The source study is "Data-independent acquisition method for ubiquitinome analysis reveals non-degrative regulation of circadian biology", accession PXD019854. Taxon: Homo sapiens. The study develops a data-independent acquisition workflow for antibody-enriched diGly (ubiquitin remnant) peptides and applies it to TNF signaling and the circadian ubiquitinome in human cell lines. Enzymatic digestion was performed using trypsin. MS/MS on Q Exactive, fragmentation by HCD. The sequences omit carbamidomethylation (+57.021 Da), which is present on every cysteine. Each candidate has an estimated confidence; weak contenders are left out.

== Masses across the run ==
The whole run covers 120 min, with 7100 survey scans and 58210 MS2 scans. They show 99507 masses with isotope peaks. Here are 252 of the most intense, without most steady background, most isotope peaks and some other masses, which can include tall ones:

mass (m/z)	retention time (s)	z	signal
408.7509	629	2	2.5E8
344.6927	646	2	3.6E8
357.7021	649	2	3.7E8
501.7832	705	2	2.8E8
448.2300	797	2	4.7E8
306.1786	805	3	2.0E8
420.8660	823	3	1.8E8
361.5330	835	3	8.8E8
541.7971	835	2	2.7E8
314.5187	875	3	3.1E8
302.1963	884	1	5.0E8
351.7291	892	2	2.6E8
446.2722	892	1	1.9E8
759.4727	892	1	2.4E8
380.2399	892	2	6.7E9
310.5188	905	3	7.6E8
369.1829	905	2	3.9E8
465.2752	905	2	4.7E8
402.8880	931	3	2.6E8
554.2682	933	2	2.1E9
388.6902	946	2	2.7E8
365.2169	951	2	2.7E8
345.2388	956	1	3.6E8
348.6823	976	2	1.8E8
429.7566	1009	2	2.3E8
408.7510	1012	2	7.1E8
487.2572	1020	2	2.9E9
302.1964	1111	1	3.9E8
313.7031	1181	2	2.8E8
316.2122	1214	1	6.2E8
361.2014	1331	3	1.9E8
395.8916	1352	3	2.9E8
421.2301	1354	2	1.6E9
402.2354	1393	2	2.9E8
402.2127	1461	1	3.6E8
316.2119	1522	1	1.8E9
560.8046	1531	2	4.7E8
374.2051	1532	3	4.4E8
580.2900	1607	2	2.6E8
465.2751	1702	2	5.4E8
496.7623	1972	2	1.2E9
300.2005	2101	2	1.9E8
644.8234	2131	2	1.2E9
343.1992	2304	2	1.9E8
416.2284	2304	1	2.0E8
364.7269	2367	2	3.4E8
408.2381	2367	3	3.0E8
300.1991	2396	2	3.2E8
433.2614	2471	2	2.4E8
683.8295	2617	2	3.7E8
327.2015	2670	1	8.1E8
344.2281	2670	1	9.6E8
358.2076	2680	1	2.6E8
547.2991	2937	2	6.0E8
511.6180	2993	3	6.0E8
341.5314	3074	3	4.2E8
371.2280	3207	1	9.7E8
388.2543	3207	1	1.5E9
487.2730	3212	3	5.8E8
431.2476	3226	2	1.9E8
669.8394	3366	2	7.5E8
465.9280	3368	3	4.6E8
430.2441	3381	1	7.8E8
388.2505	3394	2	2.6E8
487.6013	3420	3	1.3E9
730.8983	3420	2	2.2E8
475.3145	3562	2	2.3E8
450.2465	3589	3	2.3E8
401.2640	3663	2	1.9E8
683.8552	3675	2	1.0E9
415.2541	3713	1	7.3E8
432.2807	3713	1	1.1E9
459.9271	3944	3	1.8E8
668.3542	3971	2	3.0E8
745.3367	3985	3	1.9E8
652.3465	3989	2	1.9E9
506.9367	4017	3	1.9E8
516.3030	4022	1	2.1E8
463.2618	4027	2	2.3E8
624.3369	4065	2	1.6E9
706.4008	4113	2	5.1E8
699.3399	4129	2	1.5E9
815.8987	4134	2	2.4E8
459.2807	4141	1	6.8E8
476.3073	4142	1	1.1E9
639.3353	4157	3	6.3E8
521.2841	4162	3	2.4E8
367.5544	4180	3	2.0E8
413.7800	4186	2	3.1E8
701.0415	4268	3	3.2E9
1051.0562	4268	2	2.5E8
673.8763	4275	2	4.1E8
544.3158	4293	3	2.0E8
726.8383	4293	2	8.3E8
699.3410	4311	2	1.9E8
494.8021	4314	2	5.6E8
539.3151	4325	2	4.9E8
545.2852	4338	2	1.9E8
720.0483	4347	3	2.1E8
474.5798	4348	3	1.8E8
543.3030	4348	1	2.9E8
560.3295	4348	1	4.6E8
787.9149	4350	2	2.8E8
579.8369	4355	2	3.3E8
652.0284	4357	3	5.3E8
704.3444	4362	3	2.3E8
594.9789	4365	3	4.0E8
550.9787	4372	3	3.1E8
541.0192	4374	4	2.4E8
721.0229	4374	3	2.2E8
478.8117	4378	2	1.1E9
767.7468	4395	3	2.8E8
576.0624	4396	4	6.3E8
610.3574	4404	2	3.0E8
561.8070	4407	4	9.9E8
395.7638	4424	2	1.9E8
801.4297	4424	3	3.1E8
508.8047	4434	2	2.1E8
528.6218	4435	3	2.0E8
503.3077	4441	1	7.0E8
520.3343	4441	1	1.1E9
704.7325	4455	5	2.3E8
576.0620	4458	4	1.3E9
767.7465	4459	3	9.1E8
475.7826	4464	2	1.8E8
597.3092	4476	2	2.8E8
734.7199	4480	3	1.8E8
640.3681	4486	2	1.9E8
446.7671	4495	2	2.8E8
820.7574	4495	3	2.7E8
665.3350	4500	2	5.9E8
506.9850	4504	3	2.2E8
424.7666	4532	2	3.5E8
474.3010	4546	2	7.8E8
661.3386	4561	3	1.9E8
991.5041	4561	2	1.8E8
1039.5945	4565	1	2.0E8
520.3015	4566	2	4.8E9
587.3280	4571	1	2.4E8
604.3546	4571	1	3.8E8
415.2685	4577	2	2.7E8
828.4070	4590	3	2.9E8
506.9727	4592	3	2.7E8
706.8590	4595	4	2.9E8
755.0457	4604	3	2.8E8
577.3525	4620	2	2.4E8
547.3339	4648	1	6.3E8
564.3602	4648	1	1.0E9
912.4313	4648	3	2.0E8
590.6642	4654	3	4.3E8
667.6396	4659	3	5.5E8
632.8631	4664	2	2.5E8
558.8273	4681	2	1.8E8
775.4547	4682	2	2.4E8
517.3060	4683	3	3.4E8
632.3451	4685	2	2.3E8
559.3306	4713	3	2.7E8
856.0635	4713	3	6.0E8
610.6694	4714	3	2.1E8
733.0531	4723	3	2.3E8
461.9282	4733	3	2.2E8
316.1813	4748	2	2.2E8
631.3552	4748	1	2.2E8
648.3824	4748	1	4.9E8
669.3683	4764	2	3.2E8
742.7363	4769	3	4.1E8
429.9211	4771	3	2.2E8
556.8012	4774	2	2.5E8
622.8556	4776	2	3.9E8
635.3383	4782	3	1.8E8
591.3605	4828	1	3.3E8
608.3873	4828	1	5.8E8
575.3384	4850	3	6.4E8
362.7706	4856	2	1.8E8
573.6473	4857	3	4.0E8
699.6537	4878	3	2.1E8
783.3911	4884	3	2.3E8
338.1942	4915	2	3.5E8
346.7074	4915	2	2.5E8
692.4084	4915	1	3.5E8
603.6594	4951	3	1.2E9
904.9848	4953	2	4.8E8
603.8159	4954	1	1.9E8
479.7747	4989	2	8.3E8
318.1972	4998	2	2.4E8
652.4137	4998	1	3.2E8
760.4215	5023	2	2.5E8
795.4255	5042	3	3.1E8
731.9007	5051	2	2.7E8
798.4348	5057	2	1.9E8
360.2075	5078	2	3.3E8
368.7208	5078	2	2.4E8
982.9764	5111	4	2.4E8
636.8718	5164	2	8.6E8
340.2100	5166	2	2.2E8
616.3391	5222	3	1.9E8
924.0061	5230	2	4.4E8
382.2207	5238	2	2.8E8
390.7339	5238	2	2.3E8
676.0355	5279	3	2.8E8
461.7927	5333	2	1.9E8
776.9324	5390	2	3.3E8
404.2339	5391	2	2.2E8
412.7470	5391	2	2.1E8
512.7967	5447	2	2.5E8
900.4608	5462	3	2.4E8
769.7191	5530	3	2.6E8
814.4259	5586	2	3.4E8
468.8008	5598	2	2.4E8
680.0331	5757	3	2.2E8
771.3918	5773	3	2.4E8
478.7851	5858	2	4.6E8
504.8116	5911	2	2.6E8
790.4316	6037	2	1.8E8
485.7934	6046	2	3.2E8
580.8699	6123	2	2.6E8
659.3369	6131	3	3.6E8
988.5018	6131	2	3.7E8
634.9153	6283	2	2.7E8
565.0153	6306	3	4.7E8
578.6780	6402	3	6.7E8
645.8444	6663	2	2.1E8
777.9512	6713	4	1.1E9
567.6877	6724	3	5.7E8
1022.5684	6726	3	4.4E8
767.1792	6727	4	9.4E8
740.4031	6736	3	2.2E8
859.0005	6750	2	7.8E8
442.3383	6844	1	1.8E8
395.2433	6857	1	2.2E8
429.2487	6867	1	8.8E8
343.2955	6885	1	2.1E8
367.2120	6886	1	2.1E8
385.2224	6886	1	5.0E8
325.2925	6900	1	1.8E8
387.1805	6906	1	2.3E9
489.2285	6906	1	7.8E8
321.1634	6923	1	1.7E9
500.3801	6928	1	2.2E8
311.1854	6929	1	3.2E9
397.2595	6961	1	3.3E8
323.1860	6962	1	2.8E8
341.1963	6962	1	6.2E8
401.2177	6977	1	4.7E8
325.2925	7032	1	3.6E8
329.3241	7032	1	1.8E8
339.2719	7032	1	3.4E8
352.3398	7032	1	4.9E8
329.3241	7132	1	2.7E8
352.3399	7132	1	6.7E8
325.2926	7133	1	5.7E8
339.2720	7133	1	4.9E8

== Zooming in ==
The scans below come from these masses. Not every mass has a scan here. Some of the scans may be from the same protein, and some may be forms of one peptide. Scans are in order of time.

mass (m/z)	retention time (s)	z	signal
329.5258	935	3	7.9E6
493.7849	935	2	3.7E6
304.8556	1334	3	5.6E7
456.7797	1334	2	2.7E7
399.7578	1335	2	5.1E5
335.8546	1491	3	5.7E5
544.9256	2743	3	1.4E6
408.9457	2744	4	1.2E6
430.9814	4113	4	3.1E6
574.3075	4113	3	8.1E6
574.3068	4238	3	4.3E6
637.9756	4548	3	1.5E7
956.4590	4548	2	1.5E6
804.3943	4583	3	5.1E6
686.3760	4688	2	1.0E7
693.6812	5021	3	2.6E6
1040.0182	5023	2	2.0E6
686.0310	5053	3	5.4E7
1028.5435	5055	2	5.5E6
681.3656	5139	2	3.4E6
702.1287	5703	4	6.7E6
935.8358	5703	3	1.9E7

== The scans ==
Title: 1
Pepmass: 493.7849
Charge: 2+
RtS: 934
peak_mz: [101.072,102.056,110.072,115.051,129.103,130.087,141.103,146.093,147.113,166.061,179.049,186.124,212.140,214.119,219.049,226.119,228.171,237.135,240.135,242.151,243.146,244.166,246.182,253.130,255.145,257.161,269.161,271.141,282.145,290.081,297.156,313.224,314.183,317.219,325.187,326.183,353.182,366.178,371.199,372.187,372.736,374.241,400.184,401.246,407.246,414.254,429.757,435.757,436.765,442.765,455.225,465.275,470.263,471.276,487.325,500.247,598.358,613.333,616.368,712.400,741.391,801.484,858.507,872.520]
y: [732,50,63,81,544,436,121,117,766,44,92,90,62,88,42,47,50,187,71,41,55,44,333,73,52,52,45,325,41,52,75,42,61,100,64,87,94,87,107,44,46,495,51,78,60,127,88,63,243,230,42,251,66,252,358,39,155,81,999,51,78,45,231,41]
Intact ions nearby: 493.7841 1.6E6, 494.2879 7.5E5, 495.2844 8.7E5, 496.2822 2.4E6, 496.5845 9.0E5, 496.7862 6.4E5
Labelled peaks: 101.072 (immonium Q), 102.056 (immonium E), 129.103 (y1-H2O), 130.087 (y1-NH3), 147.113 (y1), 228.171 (y2-H2O), 242.151 (internal LGA), 244.166 (y5^2+), 246.182 (y2), 317.219 (y3), 371.199 (b6^2+), 372.187 (b2), 374.241 (y4), 487.325 (y5), 500.247 (b3), 598.358 (y6-NH3), 613.333 (b4), 741.391 (b6)
Leading candidate: K[GG]EQLGAVK (secure)
From: Rho GTPase-activating protein 10 (ARHGAP10, A1A4S6)

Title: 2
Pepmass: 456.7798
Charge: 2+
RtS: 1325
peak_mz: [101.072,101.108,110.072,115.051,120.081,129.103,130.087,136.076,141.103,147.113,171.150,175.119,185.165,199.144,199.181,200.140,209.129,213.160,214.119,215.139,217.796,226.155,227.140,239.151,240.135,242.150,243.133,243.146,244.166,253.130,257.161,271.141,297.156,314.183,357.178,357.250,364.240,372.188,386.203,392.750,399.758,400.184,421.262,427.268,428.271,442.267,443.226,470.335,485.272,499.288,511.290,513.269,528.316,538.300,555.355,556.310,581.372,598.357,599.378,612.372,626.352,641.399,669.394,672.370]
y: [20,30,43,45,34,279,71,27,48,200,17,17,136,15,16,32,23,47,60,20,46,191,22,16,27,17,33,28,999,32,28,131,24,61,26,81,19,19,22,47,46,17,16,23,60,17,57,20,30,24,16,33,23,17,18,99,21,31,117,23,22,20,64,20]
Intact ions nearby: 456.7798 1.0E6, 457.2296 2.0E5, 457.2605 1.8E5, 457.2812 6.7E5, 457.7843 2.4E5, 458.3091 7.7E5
Labelled peaks: 101.108 (immonium K), 129.103 (y1-H2O), 130.087 (y1-NH3), 147.113 (y1), 215.139 (internal EI-CO), 226.155 (y2-H2O), 227.140 (y2-NH3), 243.133 (internal EI), 244.166 (y2), 297.156 (b2-NH3), 314.183 (b2), 357.250 (y3), 372.188 (internal K[GG]E), 421.262 (y6^2+), 443.226 (b3), 470.335 (y4), 485.272 (internal K[GG]EI), 528.316 (a4), 538.300 (b4-H2O), 556.310 (b4), 581.372 (y5-H2O), 598.357 (internal K[GG]EII), 599.378 (y5), 641.399 (a5), 669.394 (b5)
Leading candidate: AK[GG]EIIPK (favoured); alternatively AK[GG]EILPK (outside chance)
The I/L forms fit the peaks equally well.
From: Ectoderm-neural cortex protein 1 (ENC1, O14682) (or a close relative)

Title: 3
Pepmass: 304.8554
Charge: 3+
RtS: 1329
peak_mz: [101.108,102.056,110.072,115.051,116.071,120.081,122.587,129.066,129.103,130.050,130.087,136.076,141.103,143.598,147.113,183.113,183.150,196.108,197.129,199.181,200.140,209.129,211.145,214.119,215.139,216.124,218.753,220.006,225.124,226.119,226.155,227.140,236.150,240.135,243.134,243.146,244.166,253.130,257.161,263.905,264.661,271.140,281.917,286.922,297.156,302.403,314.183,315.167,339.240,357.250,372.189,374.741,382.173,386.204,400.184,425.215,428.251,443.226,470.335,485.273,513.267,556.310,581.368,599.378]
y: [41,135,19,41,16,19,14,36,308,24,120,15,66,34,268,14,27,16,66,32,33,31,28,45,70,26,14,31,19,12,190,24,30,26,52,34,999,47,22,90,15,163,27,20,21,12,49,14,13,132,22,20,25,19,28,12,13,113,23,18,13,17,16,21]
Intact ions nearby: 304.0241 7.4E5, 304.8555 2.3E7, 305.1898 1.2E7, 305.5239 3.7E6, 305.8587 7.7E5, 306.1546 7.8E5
Labelled peaks: 101.108 (immonium K), 102.056 (immonium E), 122.587 (y2^2+), 129.103 (y1-H2O), 130.087 (y1-NH3), 147.113 (y1), 183.150 (internal IP-CO), 211.145 (internal IP), 215.139 (internal EI-CO), 225.124 (internal EI-H2O), 226.155 (y2-H2O), 227.140 (y2-NH3), 243.134 (internal EI), 244.166 (y2), 297.156 (b2-NH3), 314.183 (b2), 339.240 (y3-H2O), 357.250 (y3), 372.189 (internal K[GG]E), 425.215 (b3-H2O), 443.226 (b3), 470.335 (y4), 485.273 (internal K[GG]EI), 556.310 (b4), 581.368 (y5-H2O), 599.378 (y5)
Leading candidate: AK[GG]EIIPK (favoured); alternatively AK[GG]EILPK (outside chance)
The I/L forms fit the peaks equally well.
From: Ectoderm-neural cortex protein 1 (ENC1, O14682) (or a close relative)

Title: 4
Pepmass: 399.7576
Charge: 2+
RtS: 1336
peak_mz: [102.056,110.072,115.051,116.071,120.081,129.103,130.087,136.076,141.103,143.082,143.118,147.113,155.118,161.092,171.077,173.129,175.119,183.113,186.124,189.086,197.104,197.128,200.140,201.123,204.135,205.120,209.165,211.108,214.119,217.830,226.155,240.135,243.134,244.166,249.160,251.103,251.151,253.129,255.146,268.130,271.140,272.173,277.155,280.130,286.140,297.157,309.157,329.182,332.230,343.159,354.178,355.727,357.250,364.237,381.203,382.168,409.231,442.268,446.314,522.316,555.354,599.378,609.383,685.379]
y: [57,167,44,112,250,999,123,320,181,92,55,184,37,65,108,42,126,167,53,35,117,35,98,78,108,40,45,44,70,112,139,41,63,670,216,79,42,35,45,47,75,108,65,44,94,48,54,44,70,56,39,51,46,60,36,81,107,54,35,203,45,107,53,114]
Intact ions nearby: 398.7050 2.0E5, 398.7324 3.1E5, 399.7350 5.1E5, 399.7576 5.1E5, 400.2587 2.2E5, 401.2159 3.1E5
Labelled peaks: 102.056 (immonium E), 129.103 (y1-H2O), 130.087 (y1-NH3), 147.113 (y1), 183.113 (b2-NH3), 200.140 (b2), 226.155 (y2-H2O), 244.166 (y2), 329.182 (b3), 355.727 (y6-NH3^2+), 357.250 (y3), 364.237 (y6^2+), 442.268 (b4), 555.354 (b5), 599.378 (y5)
Leading candidate: AKEIIPK (favoured); alternatively AKEILPK (outside chance)
The I/L forms fit the peaks equally well.
From: Ectoderm-neural cortex protein 1 (ENC1, O14682) (or a close relative)

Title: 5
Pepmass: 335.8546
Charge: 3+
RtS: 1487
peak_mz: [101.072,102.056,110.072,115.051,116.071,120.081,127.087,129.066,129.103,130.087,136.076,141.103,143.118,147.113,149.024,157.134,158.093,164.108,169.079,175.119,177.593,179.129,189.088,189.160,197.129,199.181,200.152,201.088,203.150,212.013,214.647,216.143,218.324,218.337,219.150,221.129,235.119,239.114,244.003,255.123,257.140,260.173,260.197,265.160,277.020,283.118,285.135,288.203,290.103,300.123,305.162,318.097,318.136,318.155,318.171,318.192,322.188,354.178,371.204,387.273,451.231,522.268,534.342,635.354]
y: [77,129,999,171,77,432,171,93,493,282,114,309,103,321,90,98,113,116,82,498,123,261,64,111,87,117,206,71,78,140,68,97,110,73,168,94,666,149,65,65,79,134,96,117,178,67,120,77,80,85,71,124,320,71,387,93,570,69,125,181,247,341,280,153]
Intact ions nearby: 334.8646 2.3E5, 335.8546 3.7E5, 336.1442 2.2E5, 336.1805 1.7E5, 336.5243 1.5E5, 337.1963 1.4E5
Labelled peaks: 101.072 (immonium Q), 102.056 (immonium E), 120.081 (immonium F), 158.093 (y1-NH3), 175.119 (y1), 177.593 (b2-NH3^2+), 305.162 (y2-NH3), 322.188 (y2), 354.178 (b2-NH3), 371.204 (b2), 451.231 (y3), 522.268 (y4), 635.354 (y5)
Leading candidate: K[GG]QLAEFR (probable)
From: Cilia- and flagella-associated protein 263 (CFAP263, Q9H0I3)

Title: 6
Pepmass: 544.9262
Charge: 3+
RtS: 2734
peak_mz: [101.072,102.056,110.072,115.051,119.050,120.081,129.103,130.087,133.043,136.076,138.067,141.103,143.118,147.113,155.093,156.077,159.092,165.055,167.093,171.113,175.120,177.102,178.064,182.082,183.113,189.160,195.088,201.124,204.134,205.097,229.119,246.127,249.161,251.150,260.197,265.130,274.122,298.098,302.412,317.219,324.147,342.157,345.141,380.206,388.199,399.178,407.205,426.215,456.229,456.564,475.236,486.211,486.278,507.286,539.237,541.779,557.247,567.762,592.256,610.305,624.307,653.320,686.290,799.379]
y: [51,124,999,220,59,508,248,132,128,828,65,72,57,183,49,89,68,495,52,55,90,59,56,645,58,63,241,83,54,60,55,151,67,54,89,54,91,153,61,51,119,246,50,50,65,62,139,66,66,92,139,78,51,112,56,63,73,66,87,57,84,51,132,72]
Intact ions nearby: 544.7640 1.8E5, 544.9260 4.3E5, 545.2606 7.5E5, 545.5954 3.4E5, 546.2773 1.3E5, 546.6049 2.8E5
Labelled peaks: 102.056 (immonium E), 110.072 (immonium H), 120.081 (immonium F), 133.043 (immonium C(cam)), 136.076 (immonium Y), 167.093 (internal GH-CO), 177.102 (a2), 182.082 (y1), 195.088 (internal GH), 205.097 (b2), 246.127 (internal CL-CO), 274.122 (internal CL), 298.098 (internal HC), 324.147 (b3-H2O), 342.157 (b3), 345.141 (internal GSAE), 380.206 (internal K[GG]H), 399.178 (b4), 486.211 (b5), 539.237 (b6-H2O), 557.247 (b6), 592.256 (y4), 653.320 (internal LK[GG]HC), 686.290 (b7), 799.379 (b8)
Leading candidate: FGHGSAELK[GG]HCLY (secure)
From: Ectoderm-neural cortex protein 1 (ENC1, O14682)

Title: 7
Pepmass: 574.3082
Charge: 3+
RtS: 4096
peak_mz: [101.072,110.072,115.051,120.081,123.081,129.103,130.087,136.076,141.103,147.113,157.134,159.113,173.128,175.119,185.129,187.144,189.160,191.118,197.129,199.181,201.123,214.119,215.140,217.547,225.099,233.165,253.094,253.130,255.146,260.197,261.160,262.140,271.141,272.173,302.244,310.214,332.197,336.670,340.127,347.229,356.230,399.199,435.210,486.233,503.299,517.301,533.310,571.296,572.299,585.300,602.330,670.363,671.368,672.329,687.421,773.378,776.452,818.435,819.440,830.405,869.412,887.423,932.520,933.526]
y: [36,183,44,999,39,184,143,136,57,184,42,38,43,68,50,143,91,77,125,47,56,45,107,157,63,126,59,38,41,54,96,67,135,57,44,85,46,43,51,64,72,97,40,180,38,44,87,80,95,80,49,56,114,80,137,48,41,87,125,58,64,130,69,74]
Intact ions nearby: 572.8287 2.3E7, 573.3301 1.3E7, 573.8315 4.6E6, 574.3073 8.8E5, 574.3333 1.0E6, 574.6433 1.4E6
Labelled peaks: 110.072 (immonium H), 115.051 (internal GG), 120.081 (immonium F), 129.103 (y1-H2O), 130.087 (y1-NH3), 147.113 (y1), 225.099 (internal SH), 233.165 (internal LF-CO), 253.094 (internal HD), 261.160 (internal LF), 262.140 (y2), 332.197 (internal LFA), 336.670 (y6^2+), 340.127 (internal SHD), 356.230 (b2), 399.199 (y3), 435.210 (y9-H2O^2+), 486.233 (y4), 503.299 (internal K[GG]LF), 585.300 (y5), 672.329 (y6), 687.421 (b5), 773.378 (y7), 830.405 (y8), 869.412 (y9-H2O), 887.423 (y9)
Leading candidate: LK[GG]LFAFGGTSVSHDK (secure)
From: Ectoderm-neural cortex protein 1 (ENC1, O14682)

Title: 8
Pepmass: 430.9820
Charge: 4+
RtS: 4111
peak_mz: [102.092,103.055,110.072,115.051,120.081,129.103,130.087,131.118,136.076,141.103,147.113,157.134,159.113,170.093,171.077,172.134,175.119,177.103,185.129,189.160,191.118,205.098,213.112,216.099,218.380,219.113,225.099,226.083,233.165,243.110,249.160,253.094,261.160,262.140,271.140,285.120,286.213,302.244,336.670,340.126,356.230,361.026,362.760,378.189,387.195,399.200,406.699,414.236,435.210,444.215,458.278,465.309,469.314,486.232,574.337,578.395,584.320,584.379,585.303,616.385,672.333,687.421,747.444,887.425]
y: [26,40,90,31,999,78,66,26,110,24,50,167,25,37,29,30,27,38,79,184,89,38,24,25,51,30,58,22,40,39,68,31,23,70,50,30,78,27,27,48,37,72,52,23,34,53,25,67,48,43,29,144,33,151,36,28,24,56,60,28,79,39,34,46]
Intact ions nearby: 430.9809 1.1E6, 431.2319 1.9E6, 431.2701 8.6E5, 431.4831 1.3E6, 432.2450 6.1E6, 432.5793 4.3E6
The same neutral mass as scan 7, in a different charge state and at about the same time. Shared peaks include that scan's y1, y2, y3, y4, y5, y6, y6^2+ and y9.
Labelled peaks: 110.072 (immonium H), 115.051 (internal GG), 120.081 (immonium F), 129.103 (y1-H2O), 130.087 (y1-NH3), 147.113 (y1), 177.103 (internal FG-CO), 191.118 (internal FA-CO), 205.098 (internal FG), 216.099 (internal GGT), 219.113 (internal FA), 225.099 (internal SH), 233.165 (internal LF-CO), 253.094 (internal HD), 261.160 (internal LF), 262.140 (y2), 336.670 (y6^2+), 340.126 (internal SHD), 356.230 (b2), 378.189 (y7-H2O^2+), 387.195 (y7^2+), 399.200 (y3), 406.699 (y8-H2O^2+), 435.210 (y9-H2O^2+), 444.215 (y9^2+), 469.314 (b3), 486.232 (y4), 574.337 (internal K[GG]LFA), 585.303 (y5), 616.385 (b4), 672.333 (y6), 687.421 (b5), 887.425 (y9)
Leading candidate: LK[GG]LFAFGGTSVSHDK (secure)
From: Ectoderm-neural cortex protein 1 (ENC1, O14682)

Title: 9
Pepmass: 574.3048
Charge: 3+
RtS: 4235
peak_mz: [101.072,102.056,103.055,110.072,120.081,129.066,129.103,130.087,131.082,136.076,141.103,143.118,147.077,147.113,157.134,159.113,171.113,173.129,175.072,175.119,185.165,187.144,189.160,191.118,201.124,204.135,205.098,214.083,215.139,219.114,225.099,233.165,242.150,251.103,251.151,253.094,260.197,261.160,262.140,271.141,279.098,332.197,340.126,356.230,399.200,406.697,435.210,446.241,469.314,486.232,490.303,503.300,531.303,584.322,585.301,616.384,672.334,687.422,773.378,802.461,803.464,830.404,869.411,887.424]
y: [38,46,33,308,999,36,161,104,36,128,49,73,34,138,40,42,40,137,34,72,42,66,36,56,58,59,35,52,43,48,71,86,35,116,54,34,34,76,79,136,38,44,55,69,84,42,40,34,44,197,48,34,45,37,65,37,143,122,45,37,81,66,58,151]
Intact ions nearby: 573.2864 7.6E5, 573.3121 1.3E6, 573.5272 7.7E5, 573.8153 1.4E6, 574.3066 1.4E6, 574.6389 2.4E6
The same neutral mass as scan 8, at another charge, but 2 min later. Shared peaks include that scan's b5, y1, y2, y3, y4, y5, y6 and y9.
Labelled peaks: 110.072 (immonium H), 120.081 (immonium F), 129.103 (y1-H2O), 130.087 (y1-NH3), 147.113 (y1), 191.118 (internal FA-CO), 205.098 (internal FG), 219.114 (internal FA), 225.099 (internal SH), 233.165 (internal LF-CO), 253.094 (internal HD), 261.160 (internal LF), 262.140 (y2), 332.197 (internal LFA), 340.126 (internal SHD), 356.230 (b2), 399.200 (y3), 406.697 (y8-H2O^2+), 435.210 (y9-H2O^2+), 469.314 (b3), 486.232 (y4), 503.300 (internal K[GG]LF), 585.301 (y5), 616.384 (b4), 672.334 (y6), 687.422 (b5), 773.378 (y7), 830.404 (y8), 869.411 (y9-H2O), 887.424 (y9)
Leading candidate: LK[GG]LFAFGGTSVSHDK (secure)
From: Ectoderm-neural cortex protein 1 (ENC1, O14682)

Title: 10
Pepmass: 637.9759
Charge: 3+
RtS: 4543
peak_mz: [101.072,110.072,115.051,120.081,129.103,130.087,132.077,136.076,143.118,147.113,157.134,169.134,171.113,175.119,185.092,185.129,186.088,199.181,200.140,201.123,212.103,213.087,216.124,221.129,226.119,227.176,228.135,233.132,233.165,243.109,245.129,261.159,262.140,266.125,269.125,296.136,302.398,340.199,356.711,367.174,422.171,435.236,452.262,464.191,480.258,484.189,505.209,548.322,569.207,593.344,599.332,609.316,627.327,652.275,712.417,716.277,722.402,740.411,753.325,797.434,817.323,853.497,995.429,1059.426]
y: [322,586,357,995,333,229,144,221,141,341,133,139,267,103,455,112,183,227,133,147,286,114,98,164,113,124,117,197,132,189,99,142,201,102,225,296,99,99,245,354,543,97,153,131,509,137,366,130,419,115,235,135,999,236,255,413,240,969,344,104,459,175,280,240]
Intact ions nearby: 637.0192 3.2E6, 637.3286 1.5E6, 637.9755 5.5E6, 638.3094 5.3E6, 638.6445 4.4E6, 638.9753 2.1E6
Labelled peaks: 101.072 (immonium Q), 110.072 (immonium H), 115.051 (internal GG), 120.081 (immonium F), 129.103 (y1-H2O), 130.087 (y1-NH3), 143.118 (internal LG-CO), 147.113 (y1), 157.134 (internal AL-CO), 171.113 (internal LG), 185.129 (internal AL), 186.088 (internal GQ), 199.181 (internal LL-CO), 227.176 (internal LL), 228.135 (internal LGG), 233.165 (internal LF-CO), 243.109 (internal GGQ), 261.159 (internal LF), 262.140 (y2), 266.125 (internal GHA), 296.136 (b3), 367.174 (b4), 422.171 (y3), 452.262 (a5), 464.191 (y7-H2O^2+), 480.258 (b5), 505.209 (y4-CH4SO), 569.207 (y4), 599.332 (a6), 609.316 (b6-H2O), 627.327 (b6), 652.275 (y5-CH4SO), 712.417 (a7), 716.277 (y5), 722.402 (b7-H2O), 740.411 (b7), 753.325 (y6-CH4SO), 817.323 (y6), 853.497 (b8), 995.429 (y9-CH4SO), 1059.426 (y9)
Leading candidate: TGHALFLLGGQTFM[Oxidation]CDK (secure)
From: Ectoderm-neural cortex protein 1 (ENC1, O14682)

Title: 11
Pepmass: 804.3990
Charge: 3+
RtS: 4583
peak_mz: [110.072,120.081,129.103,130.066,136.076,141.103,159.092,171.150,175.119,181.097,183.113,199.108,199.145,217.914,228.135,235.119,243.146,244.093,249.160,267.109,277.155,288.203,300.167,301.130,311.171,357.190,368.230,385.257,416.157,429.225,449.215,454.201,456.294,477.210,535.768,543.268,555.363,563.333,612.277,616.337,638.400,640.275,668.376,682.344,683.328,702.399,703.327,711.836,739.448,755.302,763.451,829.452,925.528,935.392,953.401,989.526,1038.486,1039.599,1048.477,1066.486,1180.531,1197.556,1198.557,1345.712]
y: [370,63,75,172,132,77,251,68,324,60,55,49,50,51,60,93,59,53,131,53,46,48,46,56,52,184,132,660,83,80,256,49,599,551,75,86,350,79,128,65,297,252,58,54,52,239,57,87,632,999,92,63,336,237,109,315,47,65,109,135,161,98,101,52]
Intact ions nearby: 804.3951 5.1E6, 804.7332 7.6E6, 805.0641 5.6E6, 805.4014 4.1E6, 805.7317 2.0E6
Labelled peaks: 110.072 (immonium H), 136.076 (immonium Y), 159.092 (immonium W), 175.119 (y1), 181.097 (internal PT-H2O), 183.113 (a2), 199.108 (internal PT), 228.135 (internal IN), 267.109 (internal EH), 288.203 (y2), 301.130 (internal HY), 357.190 (internal NK[GG]), 368.230 (y3-NH3), 385.257 (y3), 416.157 (internal HYD), 429.225 (internal K[GG]W), 449.215 (a4), 456.294 (y4), 477.210 (b4), 543.268 (internal NK[GG]W), 555.363 (y5), 612.277 (a5), 616.337 (y9^2+), 638.400 (y6-CH4SO), 640.275 (b5), 668.376 (internal PTINK[GG]), 702.399 (y6), 703.327 (b11-NH3^2+), 711.836 (b11^2+), 739.448 (y7-CH4SO), 755.302 (b6), 925.528 (y8-CH4SO), 935.392 (b8-H2O), 953.401 (b8), 989.526 (y8), 1038.486 (a9), 1048.477 (b9-H2O), 1066.486 (b9), 1180.531 (b10), 1345.712 (y10)
Leading candidate: [Gln->pyro-Glu]-QVEHYDPTINK[GG]WTM[Oxidation]VAPLR (secure)
From: Ectoderm-neural cortex protein 1 (ENC1, O14682)

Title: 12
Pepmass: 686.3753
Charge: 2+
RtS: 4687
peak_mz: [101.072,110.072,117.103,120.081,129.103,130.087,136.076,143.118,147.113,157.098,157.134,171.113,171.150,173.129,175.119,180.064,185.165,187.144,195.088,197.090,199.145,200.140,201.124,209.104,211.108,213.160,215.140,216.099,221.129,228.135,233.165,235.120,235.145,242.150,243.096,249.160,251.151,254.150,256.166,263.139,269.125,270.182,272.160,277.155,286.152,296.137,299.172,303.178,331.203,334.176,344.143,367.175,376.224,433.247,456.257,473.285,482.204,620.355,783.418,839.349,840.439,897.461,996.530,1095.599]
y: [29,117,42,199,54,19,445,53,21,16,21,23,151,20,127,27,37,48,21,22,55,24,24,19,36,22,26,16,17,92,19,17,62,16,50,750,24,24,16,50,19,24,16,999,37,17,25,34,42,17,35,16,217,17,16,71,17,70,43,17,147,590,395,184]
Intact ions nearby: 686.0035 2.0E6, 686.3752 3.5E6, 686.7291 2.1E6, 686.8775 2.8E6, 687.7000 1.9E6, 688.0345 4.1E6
Labelled peaks: 101.072 (immonium Q), 120.081 (immonium F), 129.103 (internal VG-CO), 136.076 (immonium Y), 143.118 (internal GI-CO), 157.098 (internal VG), 171.113 (internal GI), 171.150 (internal VV-CO), 175.119 (y1), 199.145 (internal VV), 235.145 (internal YV-CO), 242.150 (internal IQ), 249.160 (a2), 256.166 (internal VVG), 263.139 (internal YV), 277.155 (b2), 286.152 (y2-NH3), 299.172 (internal GIQ), 303.178 (y2), 376.224 (b3), 456.257 (y4-NH3), 473.285 (y4), 620.355 (y5), 783.418 (y6), 840.439 (y7), 897.461 (y8), 996.530 (y9), 1095.599 (y10)
Leading candidate: LYVVGGYFGIQR (secure)
From: Ectoderm-neural cortex protein 1 (ENC1, O14682)

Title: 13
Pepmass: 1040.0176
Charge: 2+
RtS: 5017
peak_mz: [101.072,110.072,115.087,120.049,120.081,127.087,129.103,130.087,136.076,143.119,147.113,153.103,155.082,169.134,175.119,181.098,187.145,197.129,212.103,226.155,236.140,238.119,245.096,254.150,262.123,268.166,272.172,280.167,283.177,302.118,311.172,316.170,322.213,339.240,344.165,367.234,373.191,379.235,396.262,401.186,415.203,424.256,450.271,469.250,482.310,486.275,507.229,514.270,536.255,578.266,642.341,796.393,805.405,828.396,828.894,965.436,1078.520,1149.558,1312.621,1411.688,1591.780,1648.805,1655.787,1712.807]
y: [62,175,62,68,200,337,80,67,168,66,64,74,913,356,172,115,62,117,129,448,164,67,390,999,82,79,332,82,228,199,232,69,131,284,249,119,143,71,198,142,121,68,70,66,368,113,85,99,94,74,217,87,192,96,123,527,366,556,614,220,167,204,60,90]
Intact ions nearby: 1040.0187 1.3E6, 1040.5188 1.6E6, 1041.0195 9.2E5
Labelled peaks: 127.087 (a2), 136.076 (immonium Y), 155.082 (b2), 169.134 (internal PV-CO), 175.119 (y1), 197.129 (internal PV), 226.155 (a3), 236.140 (b3-H2O), 245.096 (internal PM[Oxidation]), 254.150 (b3), 268.166 (internal LGP), 272.172 (y2), 302.118 (internal GPM[Oxidation]), 339.240 (a4), 344.165 (internal PM[Oxidation]V), 367.234 (b4), 396.262 (a5), 401.186 (internal GPM[Oxidation]V), 415.203 (internal LGPM[Oxidation]), 424.256 (b5), 482.310 (y4), 507.229 (internal PM[Oxidation]VY), 578.266 (internal PM[Oxidation]VYA), 642.341 (y5), 796.393 (y13-CH4SO^2+), 805.405 (y6), 828.396 (y13^2+), 828.894 (y13^2+ M+1), 965.436 (y7), 1078.520 (y8), 1149.558 (y9), 1312.621 (y10), 1411.688 (y11), 1591.780 (y13-CH4SO), 1648.805 (y14-CH4SO), 1655.787 (y13), 1712.807 (y14)
Leading candidate: GPVLGPM[Oxidation]VYAICYCPLPR (secure)
From: Ribonuclease H2 subunit A (RNASEH2A, O75792)

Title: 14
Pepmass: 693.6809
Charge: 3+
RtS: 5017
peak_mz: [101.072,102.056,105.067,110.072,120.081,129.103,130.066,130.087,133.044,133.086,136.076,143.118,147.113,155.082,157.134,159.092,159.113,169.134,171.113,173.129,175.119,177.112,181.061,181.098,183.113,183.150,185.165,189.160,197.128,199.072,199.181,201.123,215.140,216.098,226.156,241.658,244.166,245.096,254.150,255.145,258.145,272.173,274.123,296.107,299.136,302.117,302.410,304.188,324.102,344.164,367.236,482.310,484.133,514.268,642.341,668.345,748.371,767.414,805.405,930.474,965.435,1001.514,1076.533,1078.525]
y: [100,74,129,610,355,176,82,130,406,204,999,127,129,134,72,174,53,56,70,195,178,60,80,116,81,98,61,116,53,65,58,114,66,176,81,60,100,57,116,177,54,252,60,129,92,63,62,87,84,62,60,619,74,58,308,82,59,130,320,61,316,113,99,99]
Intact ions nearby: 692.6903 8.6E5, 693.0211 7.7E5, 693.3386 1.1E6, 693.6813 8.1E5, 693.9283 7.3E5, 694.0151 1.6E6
Same neutral mass as scan 13, in a different charge state and at about the same time. Shared peaks include that scan's b4, y1, y2, y4, y5, y6, y7 and y8.
Labelled peaks: 133.044 (immonium C(cam)), 136.076 (immonium Y), 143.118 (internal LG-CO), 155.082 (b2), 169.134 (internal PV-CO), 171.113 (internal LG), 175.119 (y1), 197.128 (internal PV), 226.156 (a3), 241.658 (y4^2+), 245.096 (internal PM[Oxidation]), 254.150 (b3), 255.145 (y2-NH3), 272.173 (y2), 274.123 (internal IC), 296.107 (internal CY-CO), 302.117 (internal GPM[Oxidation]), 324.102 (internal CY), 344.164 (internal PM[Oxidation]V), 367.236 (b4), 482.310 (y4), 484.133 (internal CYC), 642.341 (y5), 668.345 (b7), 767.414 (b8), 805.405 (y6), 930.474 (b9), 965.435 (y7), 1001.514 (b10), 1078.525 (y8)
Leading candidate: GPVLGPM[Oxidation]VYAICYCPLPR (secure)
From: Ribonuclease H2 subunit A (RNASEH2A, O75792)

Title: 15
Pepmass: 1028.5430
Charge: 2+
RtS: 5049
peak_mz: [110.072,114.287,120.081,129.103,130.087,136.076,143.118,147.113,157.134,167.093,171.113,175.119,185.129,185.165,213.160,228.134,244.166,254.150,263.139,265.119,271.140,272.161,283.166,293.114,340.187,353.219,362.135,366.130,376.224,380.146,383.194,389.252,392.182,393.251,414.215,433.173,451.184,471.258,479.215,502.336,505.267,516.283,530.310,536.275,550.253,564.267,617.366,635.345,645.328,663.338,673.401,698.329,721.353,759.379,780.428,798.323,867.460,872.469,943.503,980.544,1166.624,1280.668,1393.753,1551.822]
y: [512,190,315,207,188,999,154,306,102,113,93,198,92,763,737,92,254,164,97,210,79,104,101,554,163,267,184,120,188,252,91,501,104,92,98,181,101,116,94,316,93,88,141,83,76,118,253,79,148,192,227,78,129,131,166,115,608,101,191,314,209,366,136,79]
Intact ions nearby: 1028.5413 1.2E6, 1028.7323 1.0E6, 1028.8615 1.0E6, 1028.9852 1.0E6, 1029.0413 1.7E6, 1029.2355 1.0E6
Labelled peaks: 129.103 (y1-H2O), 130.087 (y1-NH3), 136.076 (immonium Y), 147.113 (y1), 157.134 (internal AI-CO), 185.129 (internal AI), 185.165 (a2), 213.160 (b2), 228.134 (internal IN), 254.150 (internal SAI-H2O), 263.139 (internal VY), 265.119 (internal YE-CO), 272.161 (internal SAI), 293.114 (internal YE), 362.135 (internal YES-H2O), 366.130 (internal SYD), 376.224 (b3), 380.146 (internal YES), 389.252 (y2), 392.182 (internal VYE), 414.215 (internal INW), 451.184 (internal YESA), 471.258 (internal DLK[GG]), 479.215 (internal VYES), 502.336 (y3), 505.267 (b4), 617.366 (y4), 635.345 (a6), 645.328 (b6-H2O), 663.338 (b6), 780.428 (y5), 867.460 (y6), 980.544 (y7), 1166.624 (y8), 1280.668 (y9), 1393.753 (y10), 1551.822 (y12)
Leading candidate: LVYESAINWISYDLK[GG]K (secure)
From: Ectoderm-neural cortex protein 1 (ENC1, O14682)

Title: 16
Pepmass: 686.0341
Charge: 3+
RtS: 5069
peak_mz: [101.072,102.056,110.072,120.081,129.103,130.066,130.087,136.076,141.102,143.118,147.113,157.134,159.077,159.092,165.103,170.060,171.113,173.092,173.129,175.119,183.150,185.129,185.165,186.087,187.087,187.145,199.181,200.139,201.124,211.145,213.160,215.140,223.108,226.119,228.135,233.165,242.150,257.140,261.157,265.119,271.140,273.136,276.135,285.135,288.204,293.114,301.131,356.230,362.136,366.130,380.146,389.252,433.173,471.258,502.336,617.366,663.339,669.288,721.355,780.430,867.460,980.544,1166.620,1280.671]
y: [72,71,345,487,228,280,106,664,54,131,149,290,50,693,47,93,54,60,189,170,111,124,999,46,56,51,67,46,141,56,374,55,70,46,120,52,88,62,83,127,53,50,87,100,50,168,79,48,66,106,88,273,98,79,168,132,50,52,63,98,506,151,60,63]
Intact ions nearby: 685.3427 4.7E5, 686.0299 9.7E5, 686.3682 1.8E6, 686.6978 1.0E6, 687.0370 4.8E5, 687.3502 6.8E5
The same neutral mass as scan 15, at another charge and at about the same time. Recurring here: that scan's y2, y3, y4, y5, y6, y7, y8 and y9.
Labelled peaks: 102.056 (immonium E), 129.103 (y1-H2O), 130.087 (y1-NH3), 136.076 (immonium Y), 147.113 (y1), 157.134 (internal AI-CO), 159.077 (internal SA), 159.092 (immonium W), 173.129 (internal IS-CO), 185.129 (internal AI), 185.165 (a2), 200.139 (internal IN-CO), 201.124 (internal IS), 213.160 (b2), 228.135 (internal IN), 265.119 (internal YE-CO), 273.136 (internal NW-CO), 293.114 (internal YE), 301.131 (internal NW), 356.230 (internal LK[GG]), 362.136 (internal YES-H2O), 366.130 (internal SYD), 380.146 (internal YES), 389.252 (y2), 471.258 (internal DLK[GG]), 502.336 (y3), 617.366 (y4), 663.339 (b6), 780.430 (y5), 867.460 (y6), 980.544 (y7), 1166.620 (y8), 1280.671 (y9)
Leading candidate: LVYESAINWISYDLK[GG]K (secure)
From: Ectoderm-neural cortex protein 1 (ENC1, O14682)

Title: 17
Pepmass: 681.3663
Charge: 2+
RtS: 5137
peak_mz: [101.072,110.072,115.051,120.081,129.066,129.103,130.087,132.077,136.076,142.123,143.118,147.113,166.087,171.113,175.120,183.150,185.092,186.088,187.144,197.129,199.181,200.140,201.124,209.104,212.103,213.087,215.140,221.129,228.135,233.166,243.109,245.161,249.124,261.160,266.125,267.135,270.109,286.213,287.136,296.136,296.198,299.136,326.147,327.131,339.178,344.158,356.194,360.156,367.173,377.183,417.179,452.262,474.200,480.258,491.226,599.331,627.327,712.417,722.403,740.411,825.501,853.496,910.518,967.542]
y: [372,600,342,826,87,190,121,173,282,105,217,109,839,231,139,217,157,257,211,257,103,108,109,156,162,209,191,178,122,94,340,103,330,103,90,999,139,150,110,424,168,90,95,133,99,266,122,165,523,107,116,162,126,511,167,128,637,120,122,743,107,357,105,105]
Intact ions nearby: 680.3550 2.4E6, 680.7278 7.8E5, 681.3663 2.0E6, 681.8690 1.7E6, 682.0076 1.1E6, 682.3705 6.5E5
Compared with scan 10, this peptide measures about 550.19 Da lighter. Recurring here: scan 10's b3, b4, b5, b6, b7 and b8. Moved by the same mass: scan 10's y5 to 166.087 (y1 here), y6 to 267.135 (y2 here).
Labelled peaks: 101.072 (immonium Q), 110.072 (immonium H), 115.051 (internal GG), 120.081 (immonium F), 143.118 (internal LG-CO), 166.087 (y1), 171.113 (internal LG), 186.088 (internal GQ), 209.104 (internal HA), 228.135 (internal LGG), 233.166 (internal LF-CO), 243.109 (internal GGQ), 249.124 (y2-H2O), 261.160 (internal LF), 266.125 (internal GHA), 267.135 (y2), 287.136 (internal GQT), 296.136 (b3), 339.178 (a4), 344.158 (internal GGQT), 356.194 (internal LGGQ), 367.173 (b4), 377.183 (y3-H2O), 452.262 (a5), 480.258 (b5), 491.226 (y5-H2O), 599.331 (a6), 627.327 (b6), 712.417 (a7), 722.403 (b7-H2O), 740.411 (b7), 825.501 (a8), 853.496 (b8), 910.518 (b9), 967.542 (b10)
Leading candidate: TGHALFLLGGQTF (secure)
From: Ectoderm-neural cortex protein 1 (ENC1, O14682)

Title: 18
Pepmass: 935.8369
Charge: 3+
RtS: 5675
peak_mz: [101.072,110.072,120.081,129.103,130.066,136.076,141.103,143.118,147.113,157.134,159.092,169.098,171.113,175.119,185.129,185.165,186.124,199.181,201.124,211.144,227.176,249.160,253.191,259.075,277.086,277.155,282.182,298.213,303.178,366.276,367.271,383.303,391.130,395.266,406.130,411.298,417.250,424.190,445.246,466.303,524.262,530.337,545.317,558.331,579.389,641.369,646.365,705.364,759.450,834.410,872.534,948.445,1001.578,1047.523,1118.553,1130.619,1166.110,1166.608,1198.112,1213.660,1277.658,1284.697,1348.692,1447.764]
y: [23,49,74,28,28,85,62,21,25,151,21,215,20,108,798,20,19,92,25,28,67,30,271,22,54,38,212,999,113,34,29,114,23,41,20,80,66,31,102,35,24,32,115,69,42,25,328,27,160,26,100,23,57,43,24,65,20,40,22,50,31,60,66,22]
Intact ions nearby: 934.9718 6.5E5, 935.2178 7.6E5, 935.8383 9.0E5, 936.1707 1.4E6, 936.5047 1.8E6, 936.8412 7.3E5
Labelled peaks: 101.072 (immonium Q), 136.076 (immonium Y), 141.103 (internal PA-CO), 143.118 (internal VA-CO), 157.134 (a2), 169.098 (internal PA), 171.113 (internal VA), 175.119 (y1), 185.129 (b2), 199.181 (internal LL-CO), 211.144 (internal LP), 227.176 (internal LL), 249.160 (internal IY-CO), 259.075 (internal M[Oxidation]E-H2O), 277.086 (internal M[Oxidation]E), 277.155 (internal IY), 282.182 (internal LPA), 298.213 (b3), 303.178 (y2), 383.303 (a4), 391.130 (internal M[Oxidation]EN), 395.266 (internal ALLP), 406.130 (internal M[Oxidation]EE), 411.298 (b4), 424.190 (internal YLM[Oxidation]), 445.246 (internal PAIY), 545.317 (y3), 558.331 (internal PAIYL), 579.389 (b6), 646.365 (y4), 705.364 (internal PAIYLM[Oxidation]), 759.450 (y5), 872.534 (y6), 1001.578 (y7), 1130.619 (y8), 1166.110 (y19-CH4SO^2+), 1166.608 (y19-CH4SO^2+ M+1), 1198.112 (y19^2+), 1213.660 (y9-CH4SO), 1277.658 (y9), 1284.697 (y10-CH4SO), 1348.692 (y10), 1447.764 (y11)
Leading candidate: LALLPAIYLM[Oxidation]ENVAM[Oxidation]EELITK[GG]QR (secure)
From: Ectoderm-neural cortex protein 1 (ENC1, O14682)

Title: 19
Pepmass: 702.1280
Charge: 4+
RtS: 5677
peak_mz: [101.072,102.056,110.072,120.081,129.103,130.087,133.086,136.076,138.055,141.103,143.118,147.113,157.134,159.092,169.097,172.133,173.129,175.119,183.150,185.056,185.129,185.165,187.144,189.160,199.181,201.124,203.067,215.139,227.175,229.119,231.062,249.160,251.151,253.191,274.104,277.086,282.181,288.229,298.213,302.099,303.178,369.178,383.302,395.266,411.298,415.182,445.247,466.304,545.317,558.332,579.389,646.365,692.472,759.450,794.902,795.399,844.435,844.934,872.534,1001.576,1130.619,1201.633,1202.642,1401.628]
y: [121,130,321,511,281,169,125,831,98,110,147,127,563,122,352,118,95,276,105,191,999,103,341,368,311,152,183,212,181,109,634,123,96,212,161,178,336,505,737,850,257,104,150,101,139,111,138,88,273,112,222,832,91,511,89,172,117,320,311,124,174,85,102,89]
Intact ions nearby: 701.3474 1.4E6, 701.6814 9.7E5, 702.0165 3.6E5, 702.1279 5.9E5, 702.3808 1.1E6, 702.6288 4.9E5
The same neutral mass as scan 18, in a different charge state and at about the same time. Shared peaks include that scan's y1, y2, y3, y4, y5, y6, y7 and y8.
Labelled peaks: 101.072 (immonium Q), 102.056 (immonium E), 136.076 (immonium Y), 157.134 (a2), 175.119 (y1), 185.129 (b2), 282.181 (internal LPA), 298.213 (b3), 303.178 (y2), 383.302 (a4), 395.266 (internal ALLP), 411.298 (b4), 445.247 (internal PAIY), 545.317 (y3), 558.332 (internal PAIYL), 579.389 (b6), 646.365 (y4), 692.472 (b7), 759.450 (y5), 872.534 (y6), 1001.576 (y7), 1130.619 (y8)
Leading candidate: LALLPAIYLM[Oxidation]ENVAM[Oxidation]EELITK[GG]QR (secure)
From: Ectoderm-neural cortex protein 1 (ENC1, O14682)

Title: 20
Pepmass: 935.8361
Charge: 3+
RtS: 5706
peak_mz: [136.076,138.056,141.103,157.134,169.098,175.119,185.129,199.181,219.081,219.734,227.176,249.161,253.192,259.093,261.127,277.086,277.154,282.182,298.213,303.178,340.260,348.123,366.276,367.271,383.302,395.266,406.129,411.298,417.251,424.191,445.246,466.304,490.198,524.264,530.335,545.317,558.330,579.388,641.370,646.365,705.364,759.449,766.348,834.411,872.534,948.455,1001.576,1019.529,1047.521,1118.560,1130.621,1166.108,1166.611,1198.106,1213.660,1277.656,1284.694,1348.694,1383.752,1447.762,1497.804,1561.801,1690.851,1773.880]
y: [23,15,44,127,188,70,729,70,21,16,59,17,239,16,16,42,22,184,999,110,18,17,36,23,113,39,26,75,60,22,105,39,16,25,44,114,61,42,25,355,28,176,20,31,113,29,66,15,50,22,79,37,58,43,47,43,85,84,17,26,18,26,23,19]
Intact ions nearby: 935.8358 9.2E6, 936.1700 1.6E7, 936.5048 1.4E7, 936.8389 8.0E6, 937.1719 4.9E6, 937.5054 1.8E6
Same precursor as scan 18. Shared peaks include that scan's y5, y6, y7, y8, y9, y10, y11 and y19^2+.
Labelled peaks: 136.076 (immonium Y), 141.103 (internal PA-CO), 157.134 (a2), 169.098 (internal PA), 175.119 (y1), 185.129 (b2), 199.181 (internal LL-CO), 219.081 (internal AM[Oxidation]), 227.176 (internal LL), 249.161 (internal IY-CO), 259.093 (internal EE), 261.127 (internal LM[Oxidation]), 277.086 (internal M[Oxidation]E), 277.154 (internal IY), 282.182 (internal LPA), 298.213 (b3), 303.178 (y2), 348.123 (internal AM[Oxidation]E), 383.302 (a4), 395.266 (internal ALLP), 406.129 (internal M[Oxidation]EE), 411.298 (b4), 424.191 (internal YLM[Oxidation]), 445.246 (internal PAIY), 490.198 (internal M[Oxidation]ENV), 545.317 (y3), 558.330 (internal PAIYL), 579.388 (b6), 646.365 (y4), 705.364 (internal PAIYLM[Oxidation]), 759.449 (y5), 872.534 (y6), 1001.576 (y7), 1130.621 (y8), 1166.108 (y19-CH4SO^2+), 1166.611 (y19-CH4SO^2+ M+1), 1198.106 (y19^2+), 1213.660 (y9-CH4SO), 1277.656 (y9), 1284.694 (y10-CH4SO), 1348.694 (y10), 1447.762 (y11), 1497.804 (y12-CH4SO), 1561.801 (y12), 1690.851 (y13), 1773.880 (y14-CH4SO)
Leading candidate: LALLPAIYLM[Oxidation]ENVAM[Oxidation]EELITK[GG]QR (secure)
From: Ectoderm-neural cortex protein 1 (ENC1, O14682)

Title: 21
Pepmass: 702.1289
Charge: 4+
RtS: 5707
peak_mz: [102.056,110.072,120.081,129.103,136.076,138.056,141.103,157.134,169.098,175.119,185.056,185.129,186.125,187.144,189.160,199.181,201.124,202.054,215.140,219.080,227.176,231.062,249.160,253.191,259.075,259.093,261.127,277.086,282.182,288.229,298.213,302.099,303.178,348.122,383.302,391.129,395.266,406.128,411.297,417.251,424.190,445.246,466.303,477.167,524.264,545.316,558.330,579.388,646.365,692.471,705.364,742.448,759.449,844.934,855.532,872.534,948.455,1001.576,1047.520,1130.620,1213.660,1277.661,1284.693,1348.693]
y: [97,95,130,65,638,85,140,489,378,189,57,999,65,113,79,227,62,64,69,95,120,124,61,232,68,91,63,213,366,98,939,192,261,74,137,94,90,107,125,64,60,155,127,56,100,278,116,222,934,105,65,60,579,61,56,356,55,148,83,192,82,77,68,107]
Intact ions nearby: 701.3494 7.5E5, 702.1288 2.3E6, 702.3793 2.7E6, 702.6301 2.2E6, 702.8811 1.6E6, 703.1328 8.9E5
The same neutral mass as scan 20, in a different charge state and at about the same time. Shared peaks include scan 20's y3, y4, y5, y6, y7, y8, y9 and y10.
Labelled peaks: 102.056 (immonium E), 136.076 (immonium Y), 141.103 (internal PA-CO), 157.134 (a2), 169.098 (internal PA), 175.119 (y1), 185.129 (b2), 187.144 (internal IT-CO), 199.181 (internal LL-CO), 215.140 (internal IT), 219.080 (internal AM[Oxidation]), 227.176 (internal LL), 259.075 (internal M[Oxidation]E-H2O), 259.093 (internal EE), 261.127 (internal LM[Oxidation]), 277.086 (internal M[Oxidation]E), 282.182 (internal LPA), 298.213 (b3), 303.178 (y2), 348.122 (internal AM[Oxidation]E), 383.302 (a4), 391.129 (internal M[Oxidation]EN), 395.266 (internal ALLP), 406.128 (internal M[Oxidation]EE), 411.297 (b4), 424.190 (internal YLM[Oxidation]), 445.246 (internal PAIY), 477.167 (internal AM[Oxidation]EE), 545.316 (y3), 558.330 (internal PAIYL), 579.388 (b6), 646.365 (y4), 692.471 (b7), 705.364 (internal PAIYLM[Oxidation]), 759.449 (y5), 855.532 (b8), 872.534 (y6), 1001.576 (y7), 1130.620 (y8), 1213.660 (y9-CH4SO), 1277.661 (y9), 1284.693 (y10-CH4SO), 1348.693 (y10)
Leading candidate: LALLPAIYLM[Oxidation]ENVAM[Oxidation]EELITK[GG]QR (secure)
From: Ectoderm-neural cortex protein 1 (ENC1, O14682)

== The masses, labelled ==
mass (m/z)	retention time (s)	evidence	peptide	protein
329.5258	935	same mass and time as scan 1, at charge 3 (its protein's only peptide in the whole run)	K[GG]EQLGAVK	ARHGAP10 (rests on one peptide)
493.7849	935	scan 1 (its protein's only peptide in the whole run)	K[GG]EQLGAVK	ARHGAP10 (rests on one peptide)
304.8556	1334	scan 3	AK[GG]EIIPK (I or L uncertain)	ENC1 (or a close relative)
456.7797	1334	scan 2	AK[GG]EIIPK (I or L uncertain)	ENC1 (or a close relative)
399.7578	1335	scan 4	AKEIIPK (I or L uncertain)	ENC1 (or a close relative)
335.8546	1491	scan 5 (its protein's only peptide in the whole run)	K[GG]QLAEFR	CFAP263 (rests on one peptide)
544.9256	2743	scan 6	FGHGSAELK[GG]HCLY	ENC1
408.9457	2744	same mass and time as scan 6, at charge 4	FGHGSAELK[GG]HCLY	ENC1
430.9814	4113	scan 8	LK[GG]LFAFGGTSVSHDK	ENC1
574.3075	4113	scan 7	LK[GG]LFAFGGTSVSHDK	ENC1
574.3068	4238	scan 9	LK[GG]LFAFGGTSVSHDK	ENC1
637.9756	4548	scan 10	TGHALFLLGGQTFM[Oxidation]CDK	ENC1
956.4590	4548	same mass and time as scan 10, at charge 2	TGHALFLLGGQTFM[Oxidation]CDK	ENC1
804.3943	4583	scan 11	[Gln->pyro-Glu]-QVEHYDPTINK[GG]WTM[Oxidation]VAPLR	ENC1
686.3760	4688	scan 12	LYVVGGYFGIQR	ENC1
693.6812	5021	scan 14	GPVLGPM[Oxidation]VYAICYCPLPR	RNASEH2A
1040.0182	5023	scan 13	GPVLGPM[Oxidation]VYAICYCPLPR	RNASEH2A
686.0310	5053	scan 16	LVYESAINWISYDLK[GG]K	ENC1
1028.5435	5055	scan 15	LVYESAINWISYDLK[GG]K	ENC1
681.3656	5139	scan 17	TGHALFLLGGQTF	ENC1
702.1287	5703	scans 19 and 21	LALLPAIYLM[Oxidation]ENVAM[Oxidation]EELITK[GG]QR	ENC1
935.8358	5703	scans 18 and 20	LALLPAIYLM[Oxidation]ENVAM[Oxidation]EELITK[GG]QR	ENC1

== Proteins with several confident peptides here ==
- Scans 2, 3, 4, 6, 7, 8, 9, 10, 11, 12, 15, 16, 17, 18, 19, 20 and 21: 9 peptides of Ectoderm-neural cortex protein 1 (ENC1, O14682). These scans cover residues 209-224, 238-260, 293-309, 317-323, 379-391, 413-431, 444-458 and 540-551 of its 589 residues. 1 of the peptides could also come from a close relative.